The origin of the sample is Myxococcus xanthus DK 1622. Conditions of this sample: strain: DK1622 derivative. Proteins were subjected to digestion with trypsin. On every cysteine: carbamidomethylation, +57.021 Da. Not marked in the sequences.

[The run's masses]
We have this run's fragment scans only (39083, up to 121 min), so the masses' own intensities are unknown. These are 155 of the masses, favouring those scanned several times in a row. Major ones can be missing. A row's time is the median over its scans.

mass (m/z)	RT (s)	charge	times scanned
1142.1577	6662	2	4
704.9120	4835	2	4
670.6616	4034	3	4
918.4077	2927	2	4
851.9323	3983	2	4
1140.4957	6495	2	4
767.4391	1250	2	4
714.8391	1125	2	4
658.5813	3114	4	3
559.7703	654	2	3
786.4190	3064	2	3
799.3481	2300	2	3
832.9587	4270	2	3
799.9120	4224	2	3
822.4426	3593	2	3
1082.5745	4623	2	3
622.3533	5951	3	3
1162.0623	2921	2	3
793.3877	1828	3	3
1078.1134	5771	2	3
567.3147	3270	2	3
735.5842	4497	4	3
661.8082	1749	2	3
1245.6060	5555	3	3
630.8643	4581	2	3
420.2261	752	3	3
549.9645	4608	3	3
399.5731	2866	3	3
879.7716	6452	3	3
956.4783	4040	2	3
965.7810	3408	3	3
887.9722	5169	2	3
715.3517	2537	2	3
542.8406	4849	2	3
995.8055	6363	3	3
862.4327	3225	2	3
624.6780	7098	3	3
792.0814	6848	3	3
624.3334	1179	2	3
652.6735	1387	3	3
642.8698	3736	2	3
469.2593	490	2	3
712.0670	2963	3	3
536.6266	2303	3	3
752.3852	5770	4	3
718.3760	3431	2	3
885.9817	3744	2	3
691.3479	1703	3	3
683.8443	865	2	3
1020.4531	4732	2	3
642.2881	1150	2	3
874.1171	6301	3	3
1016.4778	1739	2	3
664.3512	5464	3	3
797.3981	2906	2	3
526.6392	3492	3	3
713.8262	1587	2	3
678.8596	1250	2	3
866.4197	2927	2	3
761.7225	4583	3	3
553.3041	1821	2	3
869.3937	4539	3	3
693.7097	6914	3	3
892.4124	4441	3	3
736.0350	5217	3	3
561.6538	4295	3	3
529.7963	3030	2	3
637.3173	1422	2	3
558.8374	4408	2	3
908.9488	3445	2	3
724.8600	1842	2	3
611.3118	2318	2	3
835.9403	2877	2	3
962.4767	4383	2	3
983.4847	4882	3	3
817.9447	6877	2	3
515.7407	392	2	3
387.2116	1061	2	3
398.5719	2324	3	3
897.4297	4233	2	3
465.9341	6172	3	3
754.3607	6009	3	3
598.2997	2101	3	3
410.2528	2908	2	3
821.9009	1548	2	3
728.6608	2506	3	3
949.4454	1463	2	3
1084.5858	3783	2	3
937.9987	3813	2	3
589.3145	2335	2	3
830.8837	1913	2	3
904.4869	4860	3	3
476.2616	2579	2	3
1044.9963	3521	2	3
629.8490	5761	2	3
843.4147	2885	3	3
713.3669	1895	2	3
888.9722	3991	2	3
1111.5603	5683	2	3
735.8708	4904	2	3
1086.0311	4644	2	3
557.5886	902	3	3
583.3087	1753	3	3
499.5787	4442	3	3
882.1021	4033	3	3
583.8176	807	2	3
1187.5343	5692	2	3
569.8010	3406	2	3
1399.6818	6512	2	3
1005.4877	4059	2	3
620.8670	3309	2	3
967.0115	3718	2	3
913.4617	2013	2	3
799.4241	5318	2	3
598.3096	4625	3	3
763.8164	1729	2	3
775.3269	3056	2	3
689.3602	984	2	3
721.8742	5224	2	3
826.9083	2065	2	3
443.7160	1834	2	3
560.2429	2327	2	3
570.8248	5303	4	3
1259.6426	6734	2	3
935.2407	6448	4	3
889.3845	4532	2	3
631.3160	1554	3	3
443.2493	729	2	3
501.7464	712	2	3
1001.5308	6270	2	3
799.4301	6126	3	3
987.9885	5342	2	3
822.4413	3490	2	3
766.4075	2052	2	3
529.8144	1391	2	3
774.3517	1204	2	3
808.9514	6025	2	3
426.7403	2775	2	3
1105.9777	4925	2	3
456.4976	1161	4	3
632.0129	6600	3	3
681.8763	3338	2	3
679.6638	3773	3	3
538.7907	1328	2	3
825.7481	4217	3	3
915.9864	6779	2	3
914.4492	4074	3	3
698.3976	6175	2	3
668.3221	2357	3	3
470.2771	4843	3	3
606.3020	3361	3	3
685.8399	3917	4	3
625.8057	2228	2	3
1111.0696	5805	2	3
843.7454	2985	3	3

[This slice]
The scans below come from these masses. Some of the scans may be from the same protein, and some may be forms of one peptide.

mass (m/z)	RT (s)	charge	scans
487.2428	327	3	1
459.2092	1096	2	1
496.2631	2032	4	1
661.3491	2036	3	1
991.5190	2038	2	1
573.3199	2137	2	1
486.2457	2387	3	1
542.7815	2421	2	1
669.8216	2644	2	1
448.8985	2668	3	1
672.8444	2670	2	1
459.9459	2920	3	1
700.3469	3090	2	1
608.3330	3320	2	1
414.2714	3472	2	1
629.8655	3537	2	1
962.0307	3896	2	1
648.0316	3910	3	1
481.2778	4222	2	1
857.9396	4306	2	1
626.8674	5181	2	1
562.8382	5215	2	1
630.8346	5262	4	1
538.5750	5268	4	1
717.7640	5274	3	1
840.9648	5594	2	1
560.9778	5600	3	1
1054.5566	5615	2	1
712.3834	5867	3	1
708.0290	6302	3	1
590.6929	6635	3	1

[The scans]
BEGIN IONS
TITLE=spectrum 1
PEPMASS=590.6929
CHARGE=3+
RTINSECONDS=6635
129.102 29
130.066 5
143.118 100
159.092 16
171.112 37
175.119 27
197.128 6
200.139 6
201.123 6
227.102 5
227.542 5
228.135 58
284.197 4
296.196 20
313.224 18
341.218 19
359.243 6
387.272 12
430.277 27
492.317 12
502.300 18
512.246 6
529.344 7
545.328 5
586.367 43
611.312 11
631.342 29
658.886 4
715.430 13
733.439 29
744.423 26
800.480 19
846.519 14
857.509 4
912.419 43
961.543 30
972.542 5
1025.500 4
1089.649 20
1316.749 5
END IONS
Peaks accounted for: [(175.119, "y1 +R"), (359.243, "y3 +AI"), (430.277, "y4 +A"), (529.344, "y5 +V"), (586.367, "y6 +G"), (733.439, "y7 +F"), (846.519, "y8 +L"), (961.543, "y9 +D"), (1089.649, "y10 +K"), (545.328, "y10(2+)"), (1316.749, "y12 +NI"), (658.886, "y12(2+)"), (715.430, "y13(2+) +I"), (800.480, "y15(2+) +GI"), (171.112, "b2 +GL"), (228.135, "b3 +G"), (341.218, "b4 +I"), (143.118, "a2"), (200.139, "a3"), (313.224, "a4"), (284.197, "int LGI")]
Likeliest peptide: GLGIINIKDLFGVAAIR, probability 99%
Probable co-eluting peptide: ERPEVWDILEDVIR, charge 3, m/z 590.31; its peaks: y3 387.272, y4 502.300, b4 512.246, b5 611.312, y5 631.342, y6 744.423, y7 857.509, b7 912.419, y8 972.542, b8 1025.500

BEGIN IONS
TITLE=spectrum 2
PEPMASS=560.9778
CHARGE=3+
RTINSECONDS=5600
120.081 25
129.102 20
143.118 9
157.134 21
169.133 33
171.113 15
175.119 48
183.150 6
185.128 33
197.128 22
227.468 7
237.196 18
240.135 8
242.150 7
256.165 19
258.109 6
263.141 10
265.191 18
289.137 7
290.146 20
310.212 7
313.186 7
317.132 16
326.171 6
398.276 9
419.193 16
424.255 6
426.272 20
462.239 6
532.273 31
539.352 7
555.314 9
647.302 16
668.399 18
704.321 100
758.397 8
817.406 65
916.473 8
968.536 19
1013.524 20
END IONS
Peaks accounted for: [(175.119, "y1 +R"), (290.146, "y2 +D"), (419.193, "y3 +E"), (532.273, "y4 +L"), (647.302, "y5 +D"), (704.321, "y6 +G"), (817.406, "y7 +L"), (916.473, "y8 +V"), (1013.524, "y9 +P"), (185.128, "b2 +LA"), (256.165, "b3 +A"), (426.272, "b5 +LG"), (539.352, "b6 +I"), (668.399, "b7 +E"), (157.134, "a2"), (398.276, "a5"), (143.118, "int LG-CO"), (169.133, "int PV-CO"), (171.113, "int LG"), (197.128, "int PV"), (242.150, "int ALG"), (310.212, "int PVL"), (313.186, "int AALG"), (326.171, "int EPV")]
Likeliest peptide: LAALGIEPVLGDLEDR, probability 99%

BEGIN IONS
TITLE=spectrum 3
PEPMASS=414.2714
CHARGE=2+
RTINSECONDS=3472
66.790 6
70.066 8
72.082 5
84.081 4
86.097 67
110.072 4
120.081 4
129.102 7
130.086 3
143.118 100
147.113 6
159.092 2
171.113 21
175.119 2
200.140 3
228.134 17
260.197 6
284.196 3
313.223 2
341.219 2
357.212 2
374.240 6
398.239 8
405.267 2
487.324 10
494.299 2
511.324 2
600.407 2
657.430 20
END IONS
Compared with scan 1, the neutral mass is about 942.53 Da lighter. Recurring here: scan 1's b2, b3 and b4.
Peaks accounted for: [(147.113, "y1 +K"), (260.197, "y2 +I"), (374.240, "y3 +N"), (487.324, "y4 +I"), (600.407, "y5 +I"), (657.430, "y6 +G"), (171.113, "b2 +GL"), (228.134, "b3 +G"), (341.219, "b4 +I"), (129.102, "y1-H2O"), (130.086, "y1-NH3"), (357.212, "y3-NH3"), (143.118, "a2"), (200.140, "a3"), (313.223, "a4"), (405.267, "p-H2O(2+)"), (284.196, "int LGI"), (398.239, "int GIIN"), (84.081, "immonium K-NH3"), (86.097, "immonium L/I")]
Likeliest peptide: GLGIINIK, probability 99%

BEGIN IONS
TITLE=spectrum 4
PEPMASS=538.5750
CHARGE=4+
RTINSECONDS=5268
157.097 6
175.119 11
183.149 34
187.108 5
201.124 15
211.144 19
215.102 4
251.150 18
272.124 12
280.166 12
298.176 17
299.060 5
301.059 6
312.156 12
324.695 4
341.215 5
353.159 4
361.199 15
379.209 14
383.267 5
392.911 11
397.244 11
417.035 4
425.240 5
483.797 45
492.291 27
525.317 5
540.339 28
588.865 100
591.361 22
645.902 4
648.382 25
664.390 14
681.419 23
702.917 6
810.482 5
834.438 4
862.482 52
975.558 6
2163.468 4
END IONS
Peaks accounted for: [(175.119, "y1 +R"), (681.419, "y6"), (341.215, "y6(2+)"), (483.797, "y9(2+) +SVV"), (540.339, "y10(2+) +L"), (588.865, "y11(2+) +P"), (392.911, "y11(3+)"), (702.917, "y13(2+) +DI"), (251.150, "b2 +HL"), (379.209, "b3 +Q"), (492.291, "b4 +I"), (591.361, "b5 +V"), (648.382, "b6 +G"), (324.695, "b6(2+)"), (862.482, "b8 +VD"), (975.558, "b9 +I"), (664.390, "y6-NH3"), (361.199, "b3-H2O"), (157.097, "int VG"), (183.149, "int IP-CO"), (187.108, "int SV"), (201.124, "int LS"), (211.144, "int IP"), (215.102, "int VD"), (272.124, "int GVD"), (280.166, "int PLS-H2O"), (298.176, "int PLS"), (397.244, "int PLSV"), (425.240, "int VDIP")]
Likeliest peptide: HLQIVGVDIPLSVVPVRPGR, probability 99%

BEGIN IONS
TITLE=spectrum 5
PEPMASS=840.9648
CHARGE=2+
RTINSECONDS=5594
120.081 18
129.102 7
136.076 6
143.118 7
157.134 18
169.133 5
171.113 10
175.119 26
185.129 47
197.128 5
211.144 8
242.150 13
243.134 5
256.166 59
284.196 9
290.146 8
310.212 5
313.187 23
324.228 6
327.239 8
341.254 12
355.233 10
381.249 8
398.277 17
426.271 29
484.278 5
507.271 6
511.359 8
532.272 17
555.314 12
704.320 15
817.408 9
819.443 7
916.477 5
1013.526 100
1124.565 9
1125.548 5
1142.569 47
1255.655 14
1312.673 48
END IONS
The same neutral mass as scan 2, in a different charge state and at about the same time. Recurring here: scan 2's b5, y1, y2, y4, y6, y7, y8 and y9.
Peaks accounted for: [(175.119, "y1 +R"), (290.146, "y2 +D"), (532.272, "y4 +LE"), (704.320, "y6 +GD"), (817.408, "y7 +L"), (916.477, "y8 +V"), (1013.526, "y9 +P"), (507.271, "y9(2+)"), (1142.569, "y10 +E"), (1255.655, "y11 +I"), (1312.673, "y12 +G"), (185.129, "b2 +LA"), (256.166, "b3 +A"), (426.271, "b5 +LG"), (1124.565, "y10-H2O"), (1125.548, "y10-NH3"), (157.134, "a2"), (398.277, "a5"), (143.118, "int LG-CO"), (169.133, "int PV-CO"), (171.113, "int LG"), (197.128, "int PV"), (242.150, "int ALG"), (243.134, "int IE"), (284.196, "int LGI"), (310.212, "int PVL"), (313.187, "int AALG"), (355.233, "int ALGI")]
Likeliest peptide: LAALGIEPVLGDLEDR, probability 99%

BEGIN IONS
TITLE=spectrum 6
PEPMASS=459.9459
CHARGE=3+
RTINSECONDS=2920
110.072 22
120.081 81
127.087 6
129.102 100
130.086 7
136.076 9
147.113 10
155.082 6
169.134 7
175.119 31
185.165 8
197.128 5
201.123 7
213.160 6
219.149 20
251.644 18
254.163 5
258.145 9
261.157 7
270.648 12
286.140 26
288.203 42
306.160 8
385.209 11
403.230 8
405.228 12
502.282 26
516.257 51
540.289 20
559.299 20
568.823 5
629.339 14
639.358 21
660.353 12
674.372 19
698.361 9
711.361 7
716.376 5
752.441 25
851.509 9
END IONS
Peaks accounted for: [(175.119, "y1 +R"), (288.203, "y2 +L"), (403.230, "y3 +D"), (540.289, "y4 +H"), (270.648, "y4(2+)"), (639.358, "y5 +V"), (752.441, "y6 +L"), (851.509, "y7 +V"), (568.823, "y10(2+) +DGL"), (286.140, "int DGL"), (385.209, "int DGLV"), (110.072, "immonium H")]
Likeliest peptide: LKDGLVLVHDLR, probability 99%
Probable co-eluting peptide: RPFDLSTGPVMR, charge 3, m/z 459.24; its peaks: b2 254.163, y2 306.160, y3 405.228, y4 502.282, b4 516.257, y5 559.299, b5 629.339, y6 660.353, b6 716.376

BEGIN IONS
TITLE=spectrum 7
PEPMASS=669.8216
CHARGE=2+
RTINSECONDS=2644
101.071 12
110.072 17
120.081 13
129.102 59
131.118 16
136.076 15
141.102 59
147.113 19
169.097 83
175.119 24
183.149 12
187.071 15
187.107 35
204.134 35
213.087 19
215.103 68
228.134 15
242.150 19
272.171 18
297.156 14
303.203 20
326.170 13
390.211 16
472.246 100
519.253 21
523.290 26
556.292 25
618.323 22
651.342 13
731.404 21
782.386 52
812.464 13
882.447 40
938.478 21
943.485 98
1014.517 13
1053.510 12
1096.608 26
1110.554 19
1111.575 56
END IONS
Peaks accounted for: [(147.113, "y1 +K"), (204.134, "y2 +G"), (303.203, "y3 +V"), (523.290, "y5 +GY"), (651.342, "y6 +Q"), (782.386, "y7 +M"), (938.478, "y9 +GV"), (1053.510, "y10 +D"), (215.103, "b2 +VD"), (129.102, "y1-H2O"), (187.107, "a2"), (101.071, "immonium Q"), (136.076, "immonium Y")]
Likeliest peptide: VDADGVMQGYVGK, probability 99%
Probable co-eluting peptide: AGVPAPDIVESGAR, charge 2, m/z 669.85; its peaks: y1 175.119, b3 228.134, y4 390.211, y5 519.253, y6 618.323, y7 731.404, y9 943.485, y10 1014.517, y11 1111.575

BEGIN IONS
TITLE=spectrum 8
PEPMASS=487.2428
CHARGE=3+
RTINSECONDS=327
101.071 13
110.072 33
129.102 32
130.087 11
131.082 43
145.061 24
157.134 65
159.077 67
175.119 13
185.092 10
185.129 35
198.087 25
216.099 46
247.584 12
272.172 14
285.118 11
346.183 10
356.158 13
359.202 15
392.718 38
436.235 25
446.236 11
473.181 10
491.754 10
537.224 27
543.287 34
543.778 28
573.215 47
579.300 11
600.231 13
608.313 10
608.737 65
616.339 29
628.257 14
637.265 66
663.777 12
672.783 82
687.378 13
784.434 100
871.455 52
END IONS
Peaks accounted for: [(175.119, "y1 +R"), (272.172, "y2 +P"), (616.339, "y5 +SEK"), (687.378, "y6 +A"), (784.434, "y7 +P"), (392.718, "y7(2+)"), (871.455, "y8 +S"), (436.235, "y8(2+)"), (543.778, "y10(2+) +SQ"), (579.300, "y11(2+) +A"), (159.077, "b2 +TG"), (491.754, "y9-NH3(2+)"), (285.118, "b4-H2O"), (356.158, "b5-H2O"), (131.082, "a2"), (198.087, "int SGA-H2O"), (216.099, "int SGA"), (101.071, "immonium Q")]
Likeliest peptide: TGSGASQSPASEKPR, probability 98%

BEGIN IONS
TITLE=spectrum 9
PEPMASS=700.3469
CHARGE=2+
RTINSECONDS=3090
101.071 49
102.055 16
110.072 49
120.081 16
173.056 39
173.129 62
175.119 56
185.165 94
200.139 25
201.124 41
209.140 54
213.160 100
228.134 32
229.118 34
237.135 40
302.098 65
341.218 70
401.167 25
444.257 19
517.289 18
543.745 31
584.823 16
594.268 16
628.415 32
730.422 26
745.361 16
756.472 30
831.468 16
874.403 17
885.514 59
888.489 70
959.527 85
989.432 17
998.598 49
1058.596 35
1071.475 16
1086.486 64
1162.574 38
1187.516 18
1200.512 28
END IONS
Peaks accounted for: [(175.119, "y1 +R"), (444.257, "y4 +ATP"), (745.361, "y6 +WD"), (874.403, "y7 +E"), (989.432, "y8 +D"), (1086.486, "y9 +P"), (543.745, "y9(2+)"), (594.268, "y10(2+) +T"), (213.160, "b2 +VL"), (185.165, "a2"), (102.055, "immonium E")]
Likeliest peptide: VLTPDEWDATPR, probability 99%
Probable co-eluting peptide: LVQVAGTGSLGQIR, charge 2, m/z 699.91; its peaks: b3 341.218, y7 730.422, y8 831.468, y9 888.489, y10 959.527, y11 1058.596

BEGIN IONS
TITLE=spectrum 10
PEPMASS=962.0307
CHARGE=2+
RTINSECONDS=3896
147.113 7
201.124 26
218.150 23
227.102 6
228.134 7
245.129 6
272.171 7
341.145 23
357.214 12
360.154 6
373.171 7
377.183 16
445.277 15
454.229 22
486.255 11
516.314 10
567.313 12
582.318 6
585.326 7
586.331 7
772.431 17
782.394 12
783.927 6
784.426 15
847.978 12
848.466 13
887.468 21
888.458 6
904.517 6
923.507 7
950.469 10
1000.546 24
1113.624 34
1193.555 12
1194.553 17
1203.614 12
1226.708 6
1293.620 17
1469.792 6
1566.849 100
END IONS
Peaks accounted for: [(147.113, "y1 +K"), (218.150, "y2 +A"), (445.277, "y5 +GGI"), (516.314, "y6 +A"), (772.431, "y8 +QQ"), (887.468, "y9 +D"), (1000.546, "y10 +L"), (1113.624, "y11 +L"), (1226.708, "y12 +I"), (1469.792, "y14 +EN"), (1566.849, "y15 +P"), (783.927, "y15(2+)"), (847.978, "y16(2+) +K"), (904.517, "y17(2+) +L"), (357.214, "b3 +DLK"), (567.313, "b10-H2O(2+)"), (201.124, "a2"), (227.102, "int PE"), (228.134, "int NI"), (341.145, "int PEN"), (454.229, "int PENI")]
Likeliest peptide: DLKPENILLDQQAGGIAK, probability 99%

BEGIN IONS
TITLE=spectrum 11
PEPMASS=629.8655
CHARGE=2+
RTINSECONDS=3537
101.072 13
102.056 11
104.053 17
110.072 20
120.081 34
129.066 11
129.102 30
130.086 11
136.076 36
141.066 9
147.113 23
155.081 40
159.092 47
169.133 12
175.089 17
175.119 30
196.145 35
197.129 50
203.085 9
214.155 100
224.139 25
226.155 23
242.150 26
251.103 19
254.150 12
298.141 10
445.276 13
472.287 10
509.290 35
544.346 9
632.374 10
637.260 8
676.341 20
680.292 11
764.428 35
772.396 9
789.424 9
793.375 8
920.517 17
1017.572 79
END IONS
Peaks accounted for: [(147.113, "y1 +K"), (445.276, "y5"), (544.346, "y6 +V"), (764.428, "y8 +GY"), (920.517, "y10 +GV"), (1017.572, "y11 +P"), (509.290, "y11(2+)"), (242.150, "b2 +QL"), (129.102, "y1-H2O"), (130.086, "y1-NH3"), (224.139, "b2-H2O"), (101.072, "a1"), (214.155, "a2"), (129.066, "int AG"), (155.081, "int PG"), (254.150, "int PGV"), (136.076, "immonium Y")]
Likeliest peptide: QLPGVGYVAGAVK, probability 90%

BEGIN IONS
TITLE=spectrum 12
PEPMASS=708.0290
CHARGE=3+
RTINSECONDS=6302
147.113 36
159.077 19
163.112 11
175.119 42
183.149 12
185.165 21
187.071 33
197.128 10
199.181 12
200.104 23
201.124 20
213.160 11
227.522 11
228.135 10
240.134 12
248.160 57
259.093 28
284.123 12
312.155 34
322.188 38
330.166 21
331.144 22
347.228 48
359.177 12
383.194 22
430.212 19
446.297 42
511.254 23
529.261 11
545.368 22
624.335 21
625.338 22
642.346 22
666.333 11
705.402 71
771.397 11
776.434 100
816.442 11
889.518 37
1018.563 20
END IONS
Peaks accounted for: [(147.113, "y1 +K"), (248.160, "y2 +T"), (347.228, "y3 +V"), (446.297, "y4 +V"), (545.368, "y5 +V"), (705.402, "y6 +C"), (776.434, "y7 +A"), (889.518, "y8 +L"), (1018.563, "y9 +E"), (330.166, "b3 +ESL"), (529.261, "b5 +AQ"), (642.346, "b6 +L"), (312.155, "b3-H2O"), (383.194, "b4-H2O"), (511.254, "b5-H2O"), (624.335, "b6-H2O"), (771.397, "b7-H2O"), (159.077, "int GE-CO"), (187.071, "int GE"), (200.104, "int AQ"), (201.124, "int SL"), (259.093, "int EE"), (331.144, "int ACV"), (359.177, "int CVV"), (430.212, "int ACVV")]
Likeliest peptide: ESLAQLFGEEELACVVVTK, probability 99%

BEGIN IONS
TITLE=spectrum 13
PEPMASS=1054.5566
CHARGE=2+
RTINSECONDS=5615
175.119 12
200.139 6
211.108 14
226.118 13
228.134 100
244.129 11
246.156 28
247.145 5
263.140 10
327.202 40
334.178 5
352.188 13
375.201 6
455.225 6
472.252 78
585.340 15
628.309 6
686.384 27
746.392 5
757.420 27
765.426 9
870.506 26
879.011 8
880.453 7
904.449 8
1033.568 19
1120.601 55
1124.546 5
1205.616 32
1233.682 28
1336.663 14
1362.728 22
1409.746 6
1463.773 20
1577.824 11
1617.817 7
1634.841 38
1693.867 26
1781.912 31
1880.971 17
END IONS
Peaks accounted for: [(175.119, "y1 +R"), (246.156, "y2 +A"), (375.201, "y3 +E"), (472.252, "y4 +P"), (585.340, "y5 +L"), (686.384, "y6 +T"), (757.420, "y7 +A"), (870.506, "y8 +L"), (1033.568, "y9 +Y"), (1120.601, "y10 +S"), (1233.682, "y11 +I"), (1362.728, "y12 +E"), (1463.773, "y13 +T"), (1577.824, "y14 +N"), (1634.841, "y15 +G"), (1781.912, "y16 +F"), (1880.971, "y17 +V"), (228.134, "b2 +VQ"), (327.202, "b3 +V"), (455.225, "y4-NH3"), (1617.817, "y15-NH3"), (211.108, "b2-NH3"), (628.309, "b6-NH3"), (200.139, "a2"), (247.145, "int VF")]
Likeliest peptide: VQVFGNTEISYLATLPEAR, probability 99%

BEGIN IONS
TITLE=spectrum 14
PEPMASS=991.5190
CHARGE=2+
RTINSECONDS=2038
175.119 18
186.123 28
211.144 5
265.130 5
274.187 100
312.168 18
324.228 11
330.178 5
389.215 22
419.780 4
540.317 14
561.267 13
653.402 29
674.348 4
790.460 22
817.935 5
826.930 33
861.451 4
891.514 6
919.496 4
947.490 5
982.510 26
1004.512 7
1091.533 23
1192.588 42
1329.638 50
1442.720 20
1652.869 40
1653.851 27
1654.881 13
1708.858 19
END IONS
Peaks accounted for: [(175.119, "y1 +R"), (274.187, "y2 +V"), (389.215, "y3 +D"), (561.267, "y5 +GD"), (674.348, "y6 +I"), (947.490, "y9 +SSV"), (1004.512, "y10 +G"), (1091.533, "y11 +S"), (1192.588, "y12 +T"), (1329.638, "y13 +H"), (1442.720, "y14 +L"), (1652.869, "y16 +PL"), (826.930, "y16(2+)"), (919.496, "y18(2+) +GK"), (330.178, "b4"), (540.317, "b6 +PL"), (653.402, "b7 +L"), (790.460, "b8 +H"), (891.514, "b9 +T"), (1708.858, "b18"), (817.935, "y16-H2O(2+)"), (312.168, "b4-H2O"), (982.510, "p-H2O(2+)"), (186.123, "int GK"), (211.144, "int PL"), (324.228, "int PLL")]
Likeliest peptide: GSGKPLLHTSGSSVIGDDVR, probability 99%

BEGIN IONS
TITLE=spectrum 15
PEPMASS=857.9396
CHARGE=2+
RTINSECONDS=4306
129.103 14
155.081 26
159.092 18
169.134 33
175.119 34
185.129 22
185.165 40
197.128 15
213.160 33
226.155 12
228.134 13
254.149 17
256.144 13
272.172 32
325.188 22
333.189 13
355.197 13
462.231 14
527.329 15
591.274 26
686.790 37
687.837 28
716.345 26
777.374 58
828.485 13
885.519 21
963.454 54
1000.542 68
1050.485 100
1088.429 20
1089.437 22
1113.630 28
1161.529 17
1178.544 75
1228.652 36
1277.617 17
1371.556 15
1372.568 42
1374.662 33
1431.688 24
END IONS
Peaks accounted for: [(175.119, "y1 +R"), (333.189, "y3 +AS"), (462.231, "y4 +E"), (591.274, "y5 +E"), (777.374, "y7 +SV"), (963.454, "y8 +W"), (1050.485, "y9 +S"), (1178.544, "y10 +Q"), (1277.617, "y11 +V"), (1374.662, "y12 +P"), (687.837, "y12(2+)"), (1431.688, "y13 +G"), (716.345, "y13(2+)"), (155.081, "int GP"), (169.134, "int PV-CO"), (197.128, "int PV"), (228.134, "int VQ"), (254.149, "int GPV"), (325.188, "int PVQ"), (159.092, "immonium W")]
Likeliest peptide: LGLGPVQSWSVEEASR, probability 99%

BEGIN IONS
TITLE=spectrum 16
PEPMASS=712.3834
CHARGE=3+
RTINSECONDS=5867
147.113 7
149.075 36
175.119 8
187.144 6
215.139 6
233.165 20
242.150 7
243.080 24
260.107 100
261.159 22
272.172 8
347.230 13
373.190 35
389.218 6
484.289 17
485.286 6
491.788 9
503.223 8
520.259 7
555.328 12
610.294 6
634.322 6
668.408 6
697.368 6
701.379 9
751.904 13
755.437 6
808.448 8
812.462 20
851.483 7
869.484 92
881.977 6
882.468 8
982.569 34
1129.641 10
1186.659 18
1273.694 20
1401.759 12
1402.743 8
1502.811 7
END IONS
Peaks accounted for: [(147.113, "y1 +K"), (347.230, "y3 +SL"), (484.289, "y4 +H"), (555.328, "y5 +A"), (668.408, "y6 +L"), (755.437, "y7 +S"), (812.462, "y8 +G"), (869.484, "y9 +G"), (982.569, "y10 +I"), (491.788, "y10(2+)"), (1129.641, "y11 +F"), (1186.659, "y12 +G"), (1273.694, "y13 +S"), (1401.759, "y15 +GA"), (701.379, "y15(2+)"), (1502.811, "y16 +T"), (751.904, "y16(2+)"), (808.448, "y17(2+) +L"), (881.977, "y18(2+) +F"), (260.107, "b2 +MQ"), (373.190, "b3 +L"), (520.259, "b4 +F"), (851.483, "y9-H2O"), (243.080, "b2-NH3"), (187.144, "int LT-CO"), (215.139, "int LT"), (233.165, "int LF-CO"), (242.150, "int QL"), (261.159, "int LF"), (389.218, "int QLF")]
Likeliest peptide: MQLFLTGASGFIGGSLAHSLK, probability 99%

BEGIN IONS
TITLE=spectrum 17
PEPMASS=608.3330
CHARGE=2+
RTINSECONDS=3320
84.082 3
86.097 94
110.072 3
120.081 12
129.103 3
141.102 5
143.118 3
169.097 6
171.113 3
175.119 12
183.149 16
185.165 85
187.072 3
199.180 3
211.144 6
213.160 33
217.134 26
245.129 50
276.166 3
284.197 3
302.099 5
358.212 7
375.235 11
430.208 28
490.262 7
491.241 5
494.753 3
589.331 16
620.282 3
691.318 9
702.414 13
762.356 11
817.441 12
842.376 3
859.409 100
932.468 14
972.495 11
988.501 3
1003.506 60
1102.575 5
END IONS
Peaks accounted for: [(175.119, "y1 +R"), (276.166, "y2 +T"), (375.235, "y3 +V"), (490.262, "y4 +D"), (589.331, "y5 +V"), (702.414, "y6 +I"), (817.441, "y7 +D"), (932.468, "y8 +D"), (1003.506, "y9 +A"), (1102.575, "y10 +V"), (213.160, "b2 +LV"), (284.197, "b3 +A"), (358.212, "y3-NH3"), (185.165, "a2"), (143.118, "int VA-CO"), (171.113, "int VA"), (187.072, "int AD"), (302.099, "int ADD"), (86.097, "immonium L/I")]
Likeliest peptide: LVADDIVDVTR, probability 99%

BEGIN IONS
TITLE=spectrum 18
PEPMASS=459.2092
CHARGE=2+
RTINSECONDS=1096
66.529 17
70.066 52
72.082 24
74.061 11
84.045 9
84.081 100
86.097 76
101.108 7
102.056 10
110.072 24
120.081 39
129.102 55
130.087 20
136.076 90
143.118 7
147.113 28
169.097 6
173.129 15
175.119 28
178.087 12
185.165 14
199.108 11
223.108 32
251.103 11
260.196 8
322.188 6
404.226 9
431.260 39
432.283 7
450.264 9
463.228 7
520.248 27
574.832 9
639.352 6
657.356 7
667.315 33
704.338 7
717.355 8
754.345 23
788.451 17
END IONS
Peaks accounted for: [(175.119, "y1 +R"), (463.228, "y4 +SNS"), (520.248, "y5 +G"), (667.315, "y6 +F"), (754.345, "y7 +S"), (251.103, "b2 +YS"), (223.108, "a2"), (120.081, "immonium F"), (136.076, "immonium Y")]
Likeliest peptide: YSFGSNSR, probability 99%

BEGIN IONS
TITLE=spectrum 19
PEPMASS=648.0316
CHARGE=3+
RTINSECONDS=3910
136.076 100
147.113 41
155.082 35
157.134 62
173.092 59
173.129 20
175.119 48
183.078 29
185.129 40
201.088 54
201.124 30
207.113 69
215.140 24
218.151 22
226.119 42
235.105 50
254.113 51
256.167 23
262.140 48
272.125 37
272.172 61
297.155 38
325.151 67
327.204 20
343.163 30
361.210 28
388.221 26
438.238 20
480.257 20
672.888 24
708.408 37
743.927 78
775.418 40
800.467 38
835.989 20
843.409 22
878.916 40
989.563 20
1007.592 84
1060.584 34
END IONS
Peaks accounted for: [(147.113, "y1 +K"), (262.140, "y2 +D"), (361.210, "y3 +V"), (1007.592, "y9"), (672.888, "y12(2+) +LSH"), (708.408, "y13(2+) +A"), (743.927, "y14(2+) +A"), (800.467, "y15(2+) +L"), (835.989, "y16(2+) +A"), (201.088, "b2 +EA"), (272.125, "b3 +A"), (343.163, "b4 +A"), (183.078, "b2-H2O"), (254.113, "b3-H2O"), (325.151, "b4-H2O"), (438.238, "b5-H2O"), (173.092, "a2"), (157.134, "int AL-CO"), (173.129, "int LS-CO"), (185.129, "int AL"), (201.124, "int LS"), (256.167, "int AAL"), (327.204, "int AAAL")]
Likeliest peptide: EAAALAALSHPHIVSIVDK, probability 99%

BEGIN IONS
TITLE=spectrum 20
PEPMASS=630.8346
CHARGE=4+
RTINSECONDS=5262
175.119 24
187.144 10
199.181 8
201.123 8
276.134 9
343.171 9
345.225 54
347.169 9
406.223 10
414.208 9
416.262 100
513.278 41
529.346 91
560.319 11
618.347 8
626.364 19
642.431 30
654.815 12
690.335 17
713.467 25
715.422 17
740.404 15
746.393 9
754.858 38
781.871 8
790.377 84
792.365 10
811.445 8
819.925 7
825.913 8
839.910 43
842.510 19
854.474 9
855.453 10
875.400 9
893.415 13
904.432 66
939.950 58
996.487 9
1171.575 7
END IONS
Peaks accounted for: [(175.119, "y1 +R"), (345.225, "y3 +GL"), (416.262, "y4 +A"), (529.346, "y5 +L"), (642.431, "y6 +L"), (713.467, "y7 +A"), (842.510, "y8 +E"), (819.925, "y16(2+)"), (343.171, "b3 +RAD"), (414.208, "b4 +A"), (513.278, "b5 +V"), (626.364, "b6 +I"), (740.404, "b7 +N"), (811.445, "b8 +A"), (406.223, "b8(2+)"), (1171.575, "b12"), (654.815, "b13(2+) +H"), (690.335, "b14(2+) +A"), (754.858, "b15(2+) +E"), (790.377, "b16(2+) +A"), (839.910, "b17(2+) +V"), (904.432, "b18(2+) +E"), (939.950, "b19(2+) +A"), (996.487, "b20(2+) +L"), (781.871, "b16-NH3(2+)")]
Likeliest peptide: RADAVINAASSDHAEAVEALLAGLR, probability 99%

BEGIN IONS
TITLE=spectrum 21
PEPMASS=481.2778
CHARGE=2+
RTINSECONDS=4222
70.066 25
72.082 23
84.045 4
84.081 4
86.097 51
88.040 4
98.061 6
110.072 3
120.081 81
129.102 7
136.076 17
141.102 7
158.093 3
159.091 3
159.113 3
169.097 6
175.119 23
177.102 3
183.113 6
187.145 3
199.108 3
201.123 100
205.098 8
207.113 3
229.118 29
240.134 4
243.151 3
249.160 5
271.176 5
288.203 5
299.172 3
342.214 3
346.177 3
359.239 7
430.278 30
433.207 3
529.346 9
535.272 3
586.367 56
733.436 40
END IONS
Relative to scan 1, this peptide measures about 808.52 Da lighter. Recurring here: that scan's y1, y3, y4, y5, y6 and y7.
Peaks accounted for: [(175.119, "y1 +R"), (288.203, "y2 +I"), (359.239, "y3 +A"), (430.278, "y4 +A"), (529.346, "y5 +V"), (586.367, "y6 +G"), (733.436, "y7 +F"), (229.118, "b2 +DL"), (433.207, "b4 +FG"), (158.093, "y1-NH3"), (271.176, "y2-NH3"), (342.214, "y3-NH3"), (88.040, "a1"), (201.123, "a2"), (177.102, "int FG-CO"), (205.098, "int FG"), (299.172, "int GVAA"), (72.082, "immonium V"), (86.097, "immonium L/I"), (120.081, "immonium F")]
Likeliest peptide: DLFGVAAIR, probability 99%

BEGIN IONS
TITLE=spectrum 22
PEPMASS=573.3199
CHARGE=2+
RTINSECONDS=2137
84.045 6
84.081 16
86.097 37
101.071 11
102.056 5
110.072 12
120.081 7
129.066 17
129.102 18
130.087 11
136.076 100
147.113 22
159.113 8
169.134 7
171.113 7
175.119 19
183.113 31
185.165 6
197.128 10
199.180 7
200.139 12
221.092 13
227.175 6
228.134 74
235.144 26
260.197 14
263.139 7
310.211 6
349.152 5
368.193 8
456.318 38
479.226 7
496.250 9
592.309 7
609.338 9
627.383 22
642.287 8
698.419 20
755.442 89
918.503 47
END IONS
Peaks accounted for: [(147.113, "y1 +K"), (260.197, "y2 +I"), (456.318, "y4 +PV"), (627.383, "y6 +GN"), (698.419, "y7 +A"), (755.442, "y8 +G"), (918.503, "y9 +Y"), (129.066, "b2 +GA"), (228.134, "b3 +V"), (129.102, "y1-H2O"), (130.087, "y1-NH3"), (101.071, "a2"), (200.139, "a3"), (169.134, "int PV-CO"), (171.113, "int AV"), (197.128, "int PV"), (221.092, "int YG"), (235.144, "int VY-CO"), (263.139, "int VY"), (310.211, "int PVI"), (349.152, "int YGAG"), (368.193, "int GNPV"), (84.081, "immonium K-NH3"), (86.097, "immonium L/I"), (136.076, "immonium Y")]
Likeliest peptide: GAVYGAGNPVIK, probability 99%

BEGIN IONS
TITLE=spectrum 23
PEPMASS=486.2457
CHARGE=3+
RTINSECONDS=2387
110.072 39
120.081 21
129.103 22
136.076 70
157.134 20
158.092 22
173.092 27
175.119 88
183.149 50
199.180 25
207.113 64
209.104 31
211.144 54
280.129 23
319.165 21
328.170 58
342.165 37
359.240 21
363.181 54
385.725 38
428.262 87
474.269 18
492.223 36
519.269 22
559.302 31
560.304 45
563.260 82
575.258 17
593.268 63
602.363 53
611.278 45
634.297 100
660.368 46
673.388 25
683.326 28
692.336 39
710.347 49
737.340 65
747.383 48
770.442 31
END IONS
Peaks accounted for: [(175.119, "y1 +R"), (363.181, "y3 +GM"), (492.223, "y4 +E"), (563.260, "y5 +A"), (634.297, "y6 +A"), (747.383, "y7 +L"), (209.104, "b2 +HA"), (611.278, "b6"), (710.347, "b7 +V"), (158.092, "y1-NH3"), (593.268, "b6-H2O"), (692.336, "b7-H2O"), (110.072, "immonium H")]
Likeliest peptide: HAVDTSVLAAEGMR, probability 99%

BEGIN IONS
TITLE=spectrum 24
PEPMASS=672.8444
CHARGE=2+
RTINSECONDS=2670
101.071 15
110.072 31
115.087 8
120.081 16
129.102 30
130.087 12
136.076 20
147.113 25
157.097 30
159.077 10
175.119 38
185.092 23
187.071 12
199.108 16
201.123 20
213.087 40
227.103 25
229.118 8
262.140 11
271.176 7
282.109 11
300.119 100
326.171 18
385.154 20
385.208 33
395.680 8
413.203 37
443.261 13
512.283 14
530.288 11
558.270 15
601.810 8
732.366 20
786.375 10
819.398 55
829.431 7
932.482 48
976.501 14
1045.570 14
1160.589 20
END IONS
Peaks accounted for: [(147.113, "y1 +K"), (262.140, "y2 +D"), (512.283, "y4 +HL"), (732.366, "y6 +GY"), (819.398, "y7 +S"), (932.482, "y8 +I"), (1045.570, "y9 +I"), (1160.589, "y10 +D"), (185.092, "b2 +SP"), (300.119, "b3 +D"), (413.203, "b4 +I"), (129.102, "y1-H2O"), (130.087, "y1-NH3"), (282.109, "b3-H2O"), (157.097, "a2"), (385.208, "a4"), (201.123, "int IS"), (213.087, "int PD"), (229.118, "int DI"), (326.171, "int PDI"), (110.072, "immonium H"), (136.076, "immonium Y")]
Likeliest peptide: SPDIISGYHLDK, probability 99%

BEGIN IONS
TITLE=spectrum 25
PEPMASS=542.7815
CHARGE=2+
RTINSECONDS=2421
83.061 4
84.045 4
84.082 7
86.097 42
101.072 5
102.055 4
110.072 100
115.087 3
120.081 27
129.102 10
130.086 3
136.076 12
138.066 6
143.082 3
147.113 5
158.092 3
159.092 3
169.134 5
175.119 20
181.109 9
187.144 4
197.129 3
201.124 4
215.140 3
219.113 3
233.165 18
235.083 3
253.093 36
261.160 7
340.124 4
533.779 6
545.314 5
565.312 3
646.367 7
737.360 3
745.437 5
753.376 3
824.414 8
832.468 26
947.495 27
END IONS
Peaks accounted for: [(175.119, "y1 +R"), (545.314, "y4 +AWI"), (646.367, "y5 +T"), (745.437, "y6 +V"), (832.468, "y7 +S"), (947.495, "y8 +D"), (253.093, "b2 +HD"), (340.124, "b3 +S"), (158.092, "y1-NH3"), (235.083, "b2-H2O"), (533.779, "p-H2O(2+)"), (201.124, "int VT"), (86.097, "immonium L/I"), (110.072, "immonium H"), (159.092, "immonium W")]
Likeliest peptide: HDSVTAWIR, probability 99%

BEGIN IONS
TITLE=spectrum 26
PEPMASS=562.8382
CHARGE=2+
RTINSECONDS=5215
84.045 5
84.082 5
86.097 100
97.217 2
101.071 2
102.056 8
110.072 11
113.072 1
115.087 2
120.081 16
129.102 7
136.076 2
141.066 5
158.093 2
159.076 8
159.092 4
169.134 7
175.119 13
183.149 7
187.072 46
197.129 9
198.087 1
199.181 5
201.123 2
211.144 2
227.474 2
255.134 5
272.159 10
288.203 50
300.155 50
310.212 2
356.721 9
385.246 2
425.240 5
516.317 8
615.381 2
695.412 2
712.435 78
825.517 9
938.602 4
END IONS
Peaks accounted for: [(175.119, "y1 +R"), (288.203, "y2 +L"), (516.317, "y4 +LD"), (615.381, "y5 +V"), (712.435, "y6 +P"), (356.721, "y6(2+)"), (825.517, "y7 +L"), (938.602, "y8 +L"), (187.072, "b2 +GE"), (300.155, "b3 +L"), (158.093, "y1-NH3"), (695.412, "y6-NH3"), (159.076, "a2"), (272.159, "a3"), (169.134, "int PV-CO"), (183.149, "int LP-CO"), (197.129, "int PV"), (211.144, "int LP"), (310.212, "int LPV"), (425.240, "int PVLD"), (84.045, "immonium E-H2O"), (86.097, "immonium L/I"), (102.056, "immonium E")]
Likeliest peptide: GELLPVLDLR, probability 99%

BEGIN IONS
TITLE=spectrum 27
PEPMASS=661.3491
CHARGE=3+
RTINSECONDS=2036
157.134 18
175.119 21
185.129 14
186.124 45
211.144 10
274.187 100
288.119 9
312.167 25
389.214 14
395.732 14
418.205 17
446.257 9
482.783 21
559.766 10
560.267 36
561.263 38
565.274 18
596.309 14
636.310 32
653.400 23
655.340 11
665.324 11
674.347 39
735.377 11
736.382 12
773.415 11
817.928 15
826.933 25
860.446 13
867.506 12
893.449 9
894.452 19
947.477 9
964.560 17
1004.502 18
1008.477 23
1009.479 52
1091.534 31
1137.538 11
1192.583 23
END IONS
Same neutral mass as scan 14, in a different charge state and at about the same time. Recurring here: scan 14's y3, y5, y6, y9, y10, y11, y12 and y16(2+).
Peaks accounted for: [(175.119, "y1 +R"), (274.187, "y2 +V"), (389.214, "y3 +D"), (561.263, "y5 +GD"), (674.347, "y6 +I"), (773.415, "y7 +V"), (860.446, "y8 +S"), (947.477, "y9 +S"), (1004.502, "y10 +G"), (1091.534, "y11 +S"), (1192.583, "y12 +T"), (665.324, "y13(2+) +H"), (826.933, "y16(2+) +PLL"), (653.400, "b7"), (395.732, "b8(2+) +H"), (446.257, "b9(2+) +T"), (817.928, "y16-H2O(2+)"), (312.167, "b4-H2O"), (596.309, "b13-H2O(2+)"), (655.340, "p-H2O(3+)"), (186.124, "int GK"), (211.144, "int PL")]
Likeliest peptide: GSGKPLLHTSGSSVIGDDVR, probability 99%

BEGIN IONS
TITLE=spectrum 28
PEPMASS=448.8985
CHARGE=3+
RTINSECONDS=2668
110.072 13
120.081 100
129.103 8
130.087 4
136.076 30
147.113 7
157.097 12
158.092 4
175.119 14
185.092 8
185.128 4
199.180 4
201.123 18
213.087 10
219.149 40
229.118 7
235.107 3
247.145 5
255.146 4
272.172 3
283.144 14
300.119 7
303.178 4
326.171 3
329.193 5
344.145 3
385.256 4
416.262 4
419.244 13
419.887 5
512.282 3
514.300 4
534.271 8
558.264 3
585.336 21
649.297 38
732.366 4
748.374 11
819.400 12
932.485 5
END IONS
The same neutral mass as scan 24, in a different charge state and at about the same time. Recurring here: scan 24's b2, b3, y1, y4, y6, y7 and y8.
Peaks accounted for: [(147.113, "y1 +K"), (512.282, "y4 +HLD"), (732.366, "y6 +GY"), (819.400, "y7 +S"), (932.485, "y8 +I"), (419.887, "y11(3+) +PDI"), (185.092, "b2 +SP"), (300.119, "b3 +D"), (129.103, "y1-H2O"), (130.087, "y1-NH3"), (157.097, "a2"), (326.171, "int PDI"), (110.072, "immonium H"), (136.076, "immonium Y")]
Likeliest peptide: SPDIISGYHLDK, probability 99%

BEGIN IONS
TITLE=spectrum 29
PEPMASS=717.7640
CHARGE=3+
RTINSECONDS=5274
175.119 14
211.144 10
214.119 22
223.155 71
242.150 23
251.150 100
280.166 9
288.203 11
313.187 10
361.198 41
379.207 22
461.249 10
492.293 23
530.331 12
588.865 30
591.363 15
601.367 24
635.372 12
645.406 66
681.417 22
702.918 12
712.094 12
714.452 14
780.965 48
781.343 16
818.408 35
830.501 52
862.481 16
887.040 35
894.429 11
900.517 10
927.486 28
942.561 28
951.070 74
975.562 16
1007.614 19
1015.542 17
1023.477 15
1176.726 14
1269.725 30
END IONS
The same neutral mass as scan 4, in a different charge state and at about the same time. Shared peaks include that scan's b4, b5, b8, b9, y1, y6, y11(2+) and y13(2+).
Peaks accounted for: [(175.119, "y1 +R"), (681.417, "y6"), (1176.726, "y11"), (588.865, "y11(2+)"), (645.406, "y12(2+) +I"), (702.918, "y13(2+) +D"), (780.965, "y15(2+) +GV"), (830.501, "y16(2+) +V"), (887.040, "y17(2+) +I"), (951.070, "y18(2+) +Q"), (1007.614, "y19(2+) +L"), (251.150, "b2 +HL"), (379.207, "b3 +Q"), (492.293, "b4 +I"), (591.363, "b5 +V"), (862.481, "b8 +GVD"), (975.562, "b9 +I"), (942.561, "y18-NH3(2+)"), (361.198, "b3-H2O"), (223.155, "a2"), (712.094, "p-NH3(3+)"), (211.144, "int IP"), (242.150, "int LQ")]
Likeliest peptide: HLQIVGVDIPLSVVPVRPGR, probability 99%
Probable co-eluting peptide: HAIDEGTGLELDDALALELR, charge 3, m/z 717.70; its peaks: y2 288.203, y4 530.331, y5 601.367, y6 714.452, b8 781.343, b9 894.429, y8 900.517, y9 1015.542, b10 1023.477

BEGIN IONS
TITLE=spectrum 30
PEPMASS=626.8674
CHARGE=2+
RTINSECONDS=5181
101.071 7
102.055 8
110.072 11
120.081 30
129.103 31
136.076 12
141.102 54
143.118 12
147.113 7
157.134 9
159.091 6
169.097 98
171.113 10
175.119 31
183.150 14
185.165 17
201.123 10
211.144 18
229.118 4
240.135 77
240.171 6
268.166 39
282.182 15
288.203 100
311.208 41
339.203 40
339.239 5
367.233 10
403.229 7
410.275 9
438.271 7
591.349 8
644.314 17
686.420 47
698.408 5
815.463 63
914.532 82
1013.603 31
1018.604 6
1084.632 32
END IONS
Peaks accounted for: [(175.119, "y1 +R"), (288.203, "y2 +L"), (403.229, "y3 +D"), (686.420, "y6 +GLL"), (815.463, "y7 +E"), (914.532, "y8 +V"), (1013.603, "y9 +V"), (1084.632, "y10 +A"), (591.349, "y11(2+) +P"), (169.097, "b2 +AP"), (240.135, "b3 +A"), (339.203, "b4 +V"), (438.271, "b5 +V"), (141.102, "a2"), (311.208, "a4"), (410.275, "a5"), (143.118, "int AV-CO"), (171.113, "int AV"), (201.123, "int VE-CO"), (229.118, "int VE"), (268.166, "int PAV"), (367.233, "int PAVV"), (102.055, "immonium E")]
Likeliest peptide: APAVVEGLLDLR, probability 99%

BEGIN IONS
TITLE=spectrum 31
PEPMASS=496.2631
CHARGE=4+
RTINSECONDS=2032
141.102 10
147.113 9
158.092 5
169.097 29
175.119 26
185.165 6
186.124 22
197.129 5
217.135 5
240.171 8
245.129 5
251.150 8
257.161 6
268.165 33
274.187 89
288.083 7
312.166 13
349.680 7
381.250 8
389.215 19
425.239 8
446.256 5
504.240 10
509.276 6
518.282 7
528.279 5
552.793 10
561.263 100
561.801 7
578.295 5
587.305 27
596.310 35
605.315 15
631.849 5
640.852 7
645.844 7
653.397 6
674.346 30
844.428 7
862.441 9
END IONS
The same neutral mass as scan 14, in a different charge state and at about the same time. Recurring here: scan 14's b7, y1, y2, y3, y5 and y6.
Peaks accounted for: [(175.119, "y1 +R"), (274.187, "y2 +V"), (389.215, "y3 +D"), (504.240, "y4 +D"), (561.263, "y5 +G"), (674.346, "y6 +I"), (653.397, "b7"), (446.256, "b9(2+) +HT"), (518.282, "b11(2+) +SG"), (561.801, "b12(2+) +S"), (605.315, "b13(2+) +S"), (158.092, "y1-NH3"), (257.161, "y2-NH3"), (312.166, "b4-H2O"), (509.276, "b11-H2O(2+)"), (552.793, "b12-H2O(2+)"), (596.310, "b13-H2O(2+)"), (645.844, "b14-H2O(2+)"), (186.124, "int GK"), (251.150, "int LH"), (288.083, "int GDD")]
Likeliest peptide: GSGKPLLHTSGSSVIGDDVR, probability 99%

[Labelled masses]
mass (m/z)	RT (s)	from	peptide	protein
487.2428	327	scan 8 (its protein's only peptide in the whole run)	TGSGASQSPASEKPR	DUF2071 domain-containing protein (Q1D932) (rests on one peptide)
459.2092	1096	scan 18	YSFGSNSR	Male sterility protein-like protein (Q1D161)
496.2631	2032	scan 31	GSGKPLLHTSGSSVIGDDVR	Male sterility protein-like protein (Q1D161)
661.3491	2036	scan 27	GSGKPLLHTSGSSVIGDDVR	Male sterility protein-like protein (Q1D161)
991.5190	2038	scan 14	GSGKPLLHTSGSSVIGDDVR	Male sterility protein-like protein (Q1D161)
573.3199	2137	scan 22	GAVYGAGNPVIK	hprK
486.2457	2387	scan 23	HAVDTSVLAAEGMR	Male sterility protein-like protein (Q1D161)
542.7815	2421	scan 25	HDSVTAWIR	Male sterility protein-like protein (Q1D161)
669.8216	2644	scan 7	VDADGVMQGYVGK	Serine/threonine protein kinase (Q1DD50)
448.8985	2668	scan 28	SPDIISGYHLDK	Serine/threonine protein kinase (Q1DD50)
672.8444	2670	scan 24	SPDIISGYHLDK	Serine/threonine protein kinase (Q1DD50)
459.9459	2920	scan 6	LKDGLVLVHDLR	Chemotaxis protein, CheW (Q1CX11)
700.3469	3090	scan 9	VLTPDEWDATPR	Chemotaxis protein, CheW (Q1CX11)
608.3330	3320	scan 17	LVADDIVDVTR	hprK
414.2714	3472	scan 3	GLGIINIK	hprK
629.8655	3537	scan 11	QLPGVGYVAGAVK	Chemotaxis protein, CheW (Q1CX11)
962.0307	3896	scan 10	DLKPENILLDQQAGGIAK	Serine/threonine protein kinase (Q1DD50)
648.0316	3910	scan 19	EAAALAALSHPHIVSIVDK	Serine/threonine protein kinase (Q1DD50)
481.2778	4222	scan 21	DLFGVAAIR	hprK
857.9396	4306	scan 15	LGLGPVQSWSVEEASR	Male sterility protein-like protein (Q1D161)
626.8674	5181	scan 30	APAVVEGLLDLR	Chemotaxis protein, CheW (Q1CX11)
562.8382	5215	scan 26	GELLPVLDLR	Chemotaxis protein, CheW (Q1CX11)
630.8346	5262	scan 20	RADAVINAASSDHAEAVEALLAGLR	Male sterility protein-like protein (Q1D161)
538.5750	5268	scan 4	HLQIVGVDIPLSVVPVRPGR	hprK
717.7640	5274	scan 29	HLQIVGVDIPLSVVPVRPGR	hprK
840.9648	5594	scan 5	LAALGIEPVLGDLEDR	Male sterility protein-like protein (Q1D161)
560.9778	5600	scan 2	LAALGIEPVLGDLEDR	Male sterility protein-like protein (Q1D161)
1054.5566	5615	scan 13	VQVFGNTEISYLATLPEAR	hprK
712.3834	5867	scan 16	MQLFLTGASGFIGGSLAHSLK	Male sterility protein-like protein (Q1D161)
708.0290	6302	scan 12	ESLAQLFGEEELACVVVTK	hprK
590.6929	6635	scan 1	GLGIINIKDLFGVAAIR	hprK

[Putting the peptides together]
- Scans 1, 3, 4, 12, 13, 17, 21, 22 and 29: 8 peptides of HPr kinase/phosphorylase (hprK, Q1CY36). These scans cover residues 56-74, 77-95, 178-188, 191-202, 209-225 and 254-273 of its 321 residues.
- Scans 2, 5, 14, 15, 16, 18, 20, 23, 25, 27 and 31: 8 peptides of Male sterility protein-like protein (MXAN_5469, Q1D161). These scans cover residues 1-21, 40-55, 64-108, 133-146, 237-252, 261-268 and 284-292 of its 298 residues.
- Scans 6, 9, 11, 26 and 30: 5 peptides of Chemotaxis protein, CheW (MXAN_6947, Q1CX11). These scans cover residues 40-61 and 99-135 of its 159 residues.
- Scans 7, 10, 19, 24 and 28: 4 peptides of Serine/threonine protein kinase (MXAN_1163, Q1DD50). These scans cover residues 14-25, 69-87, 143-160 and 503-515 of its 612 residues.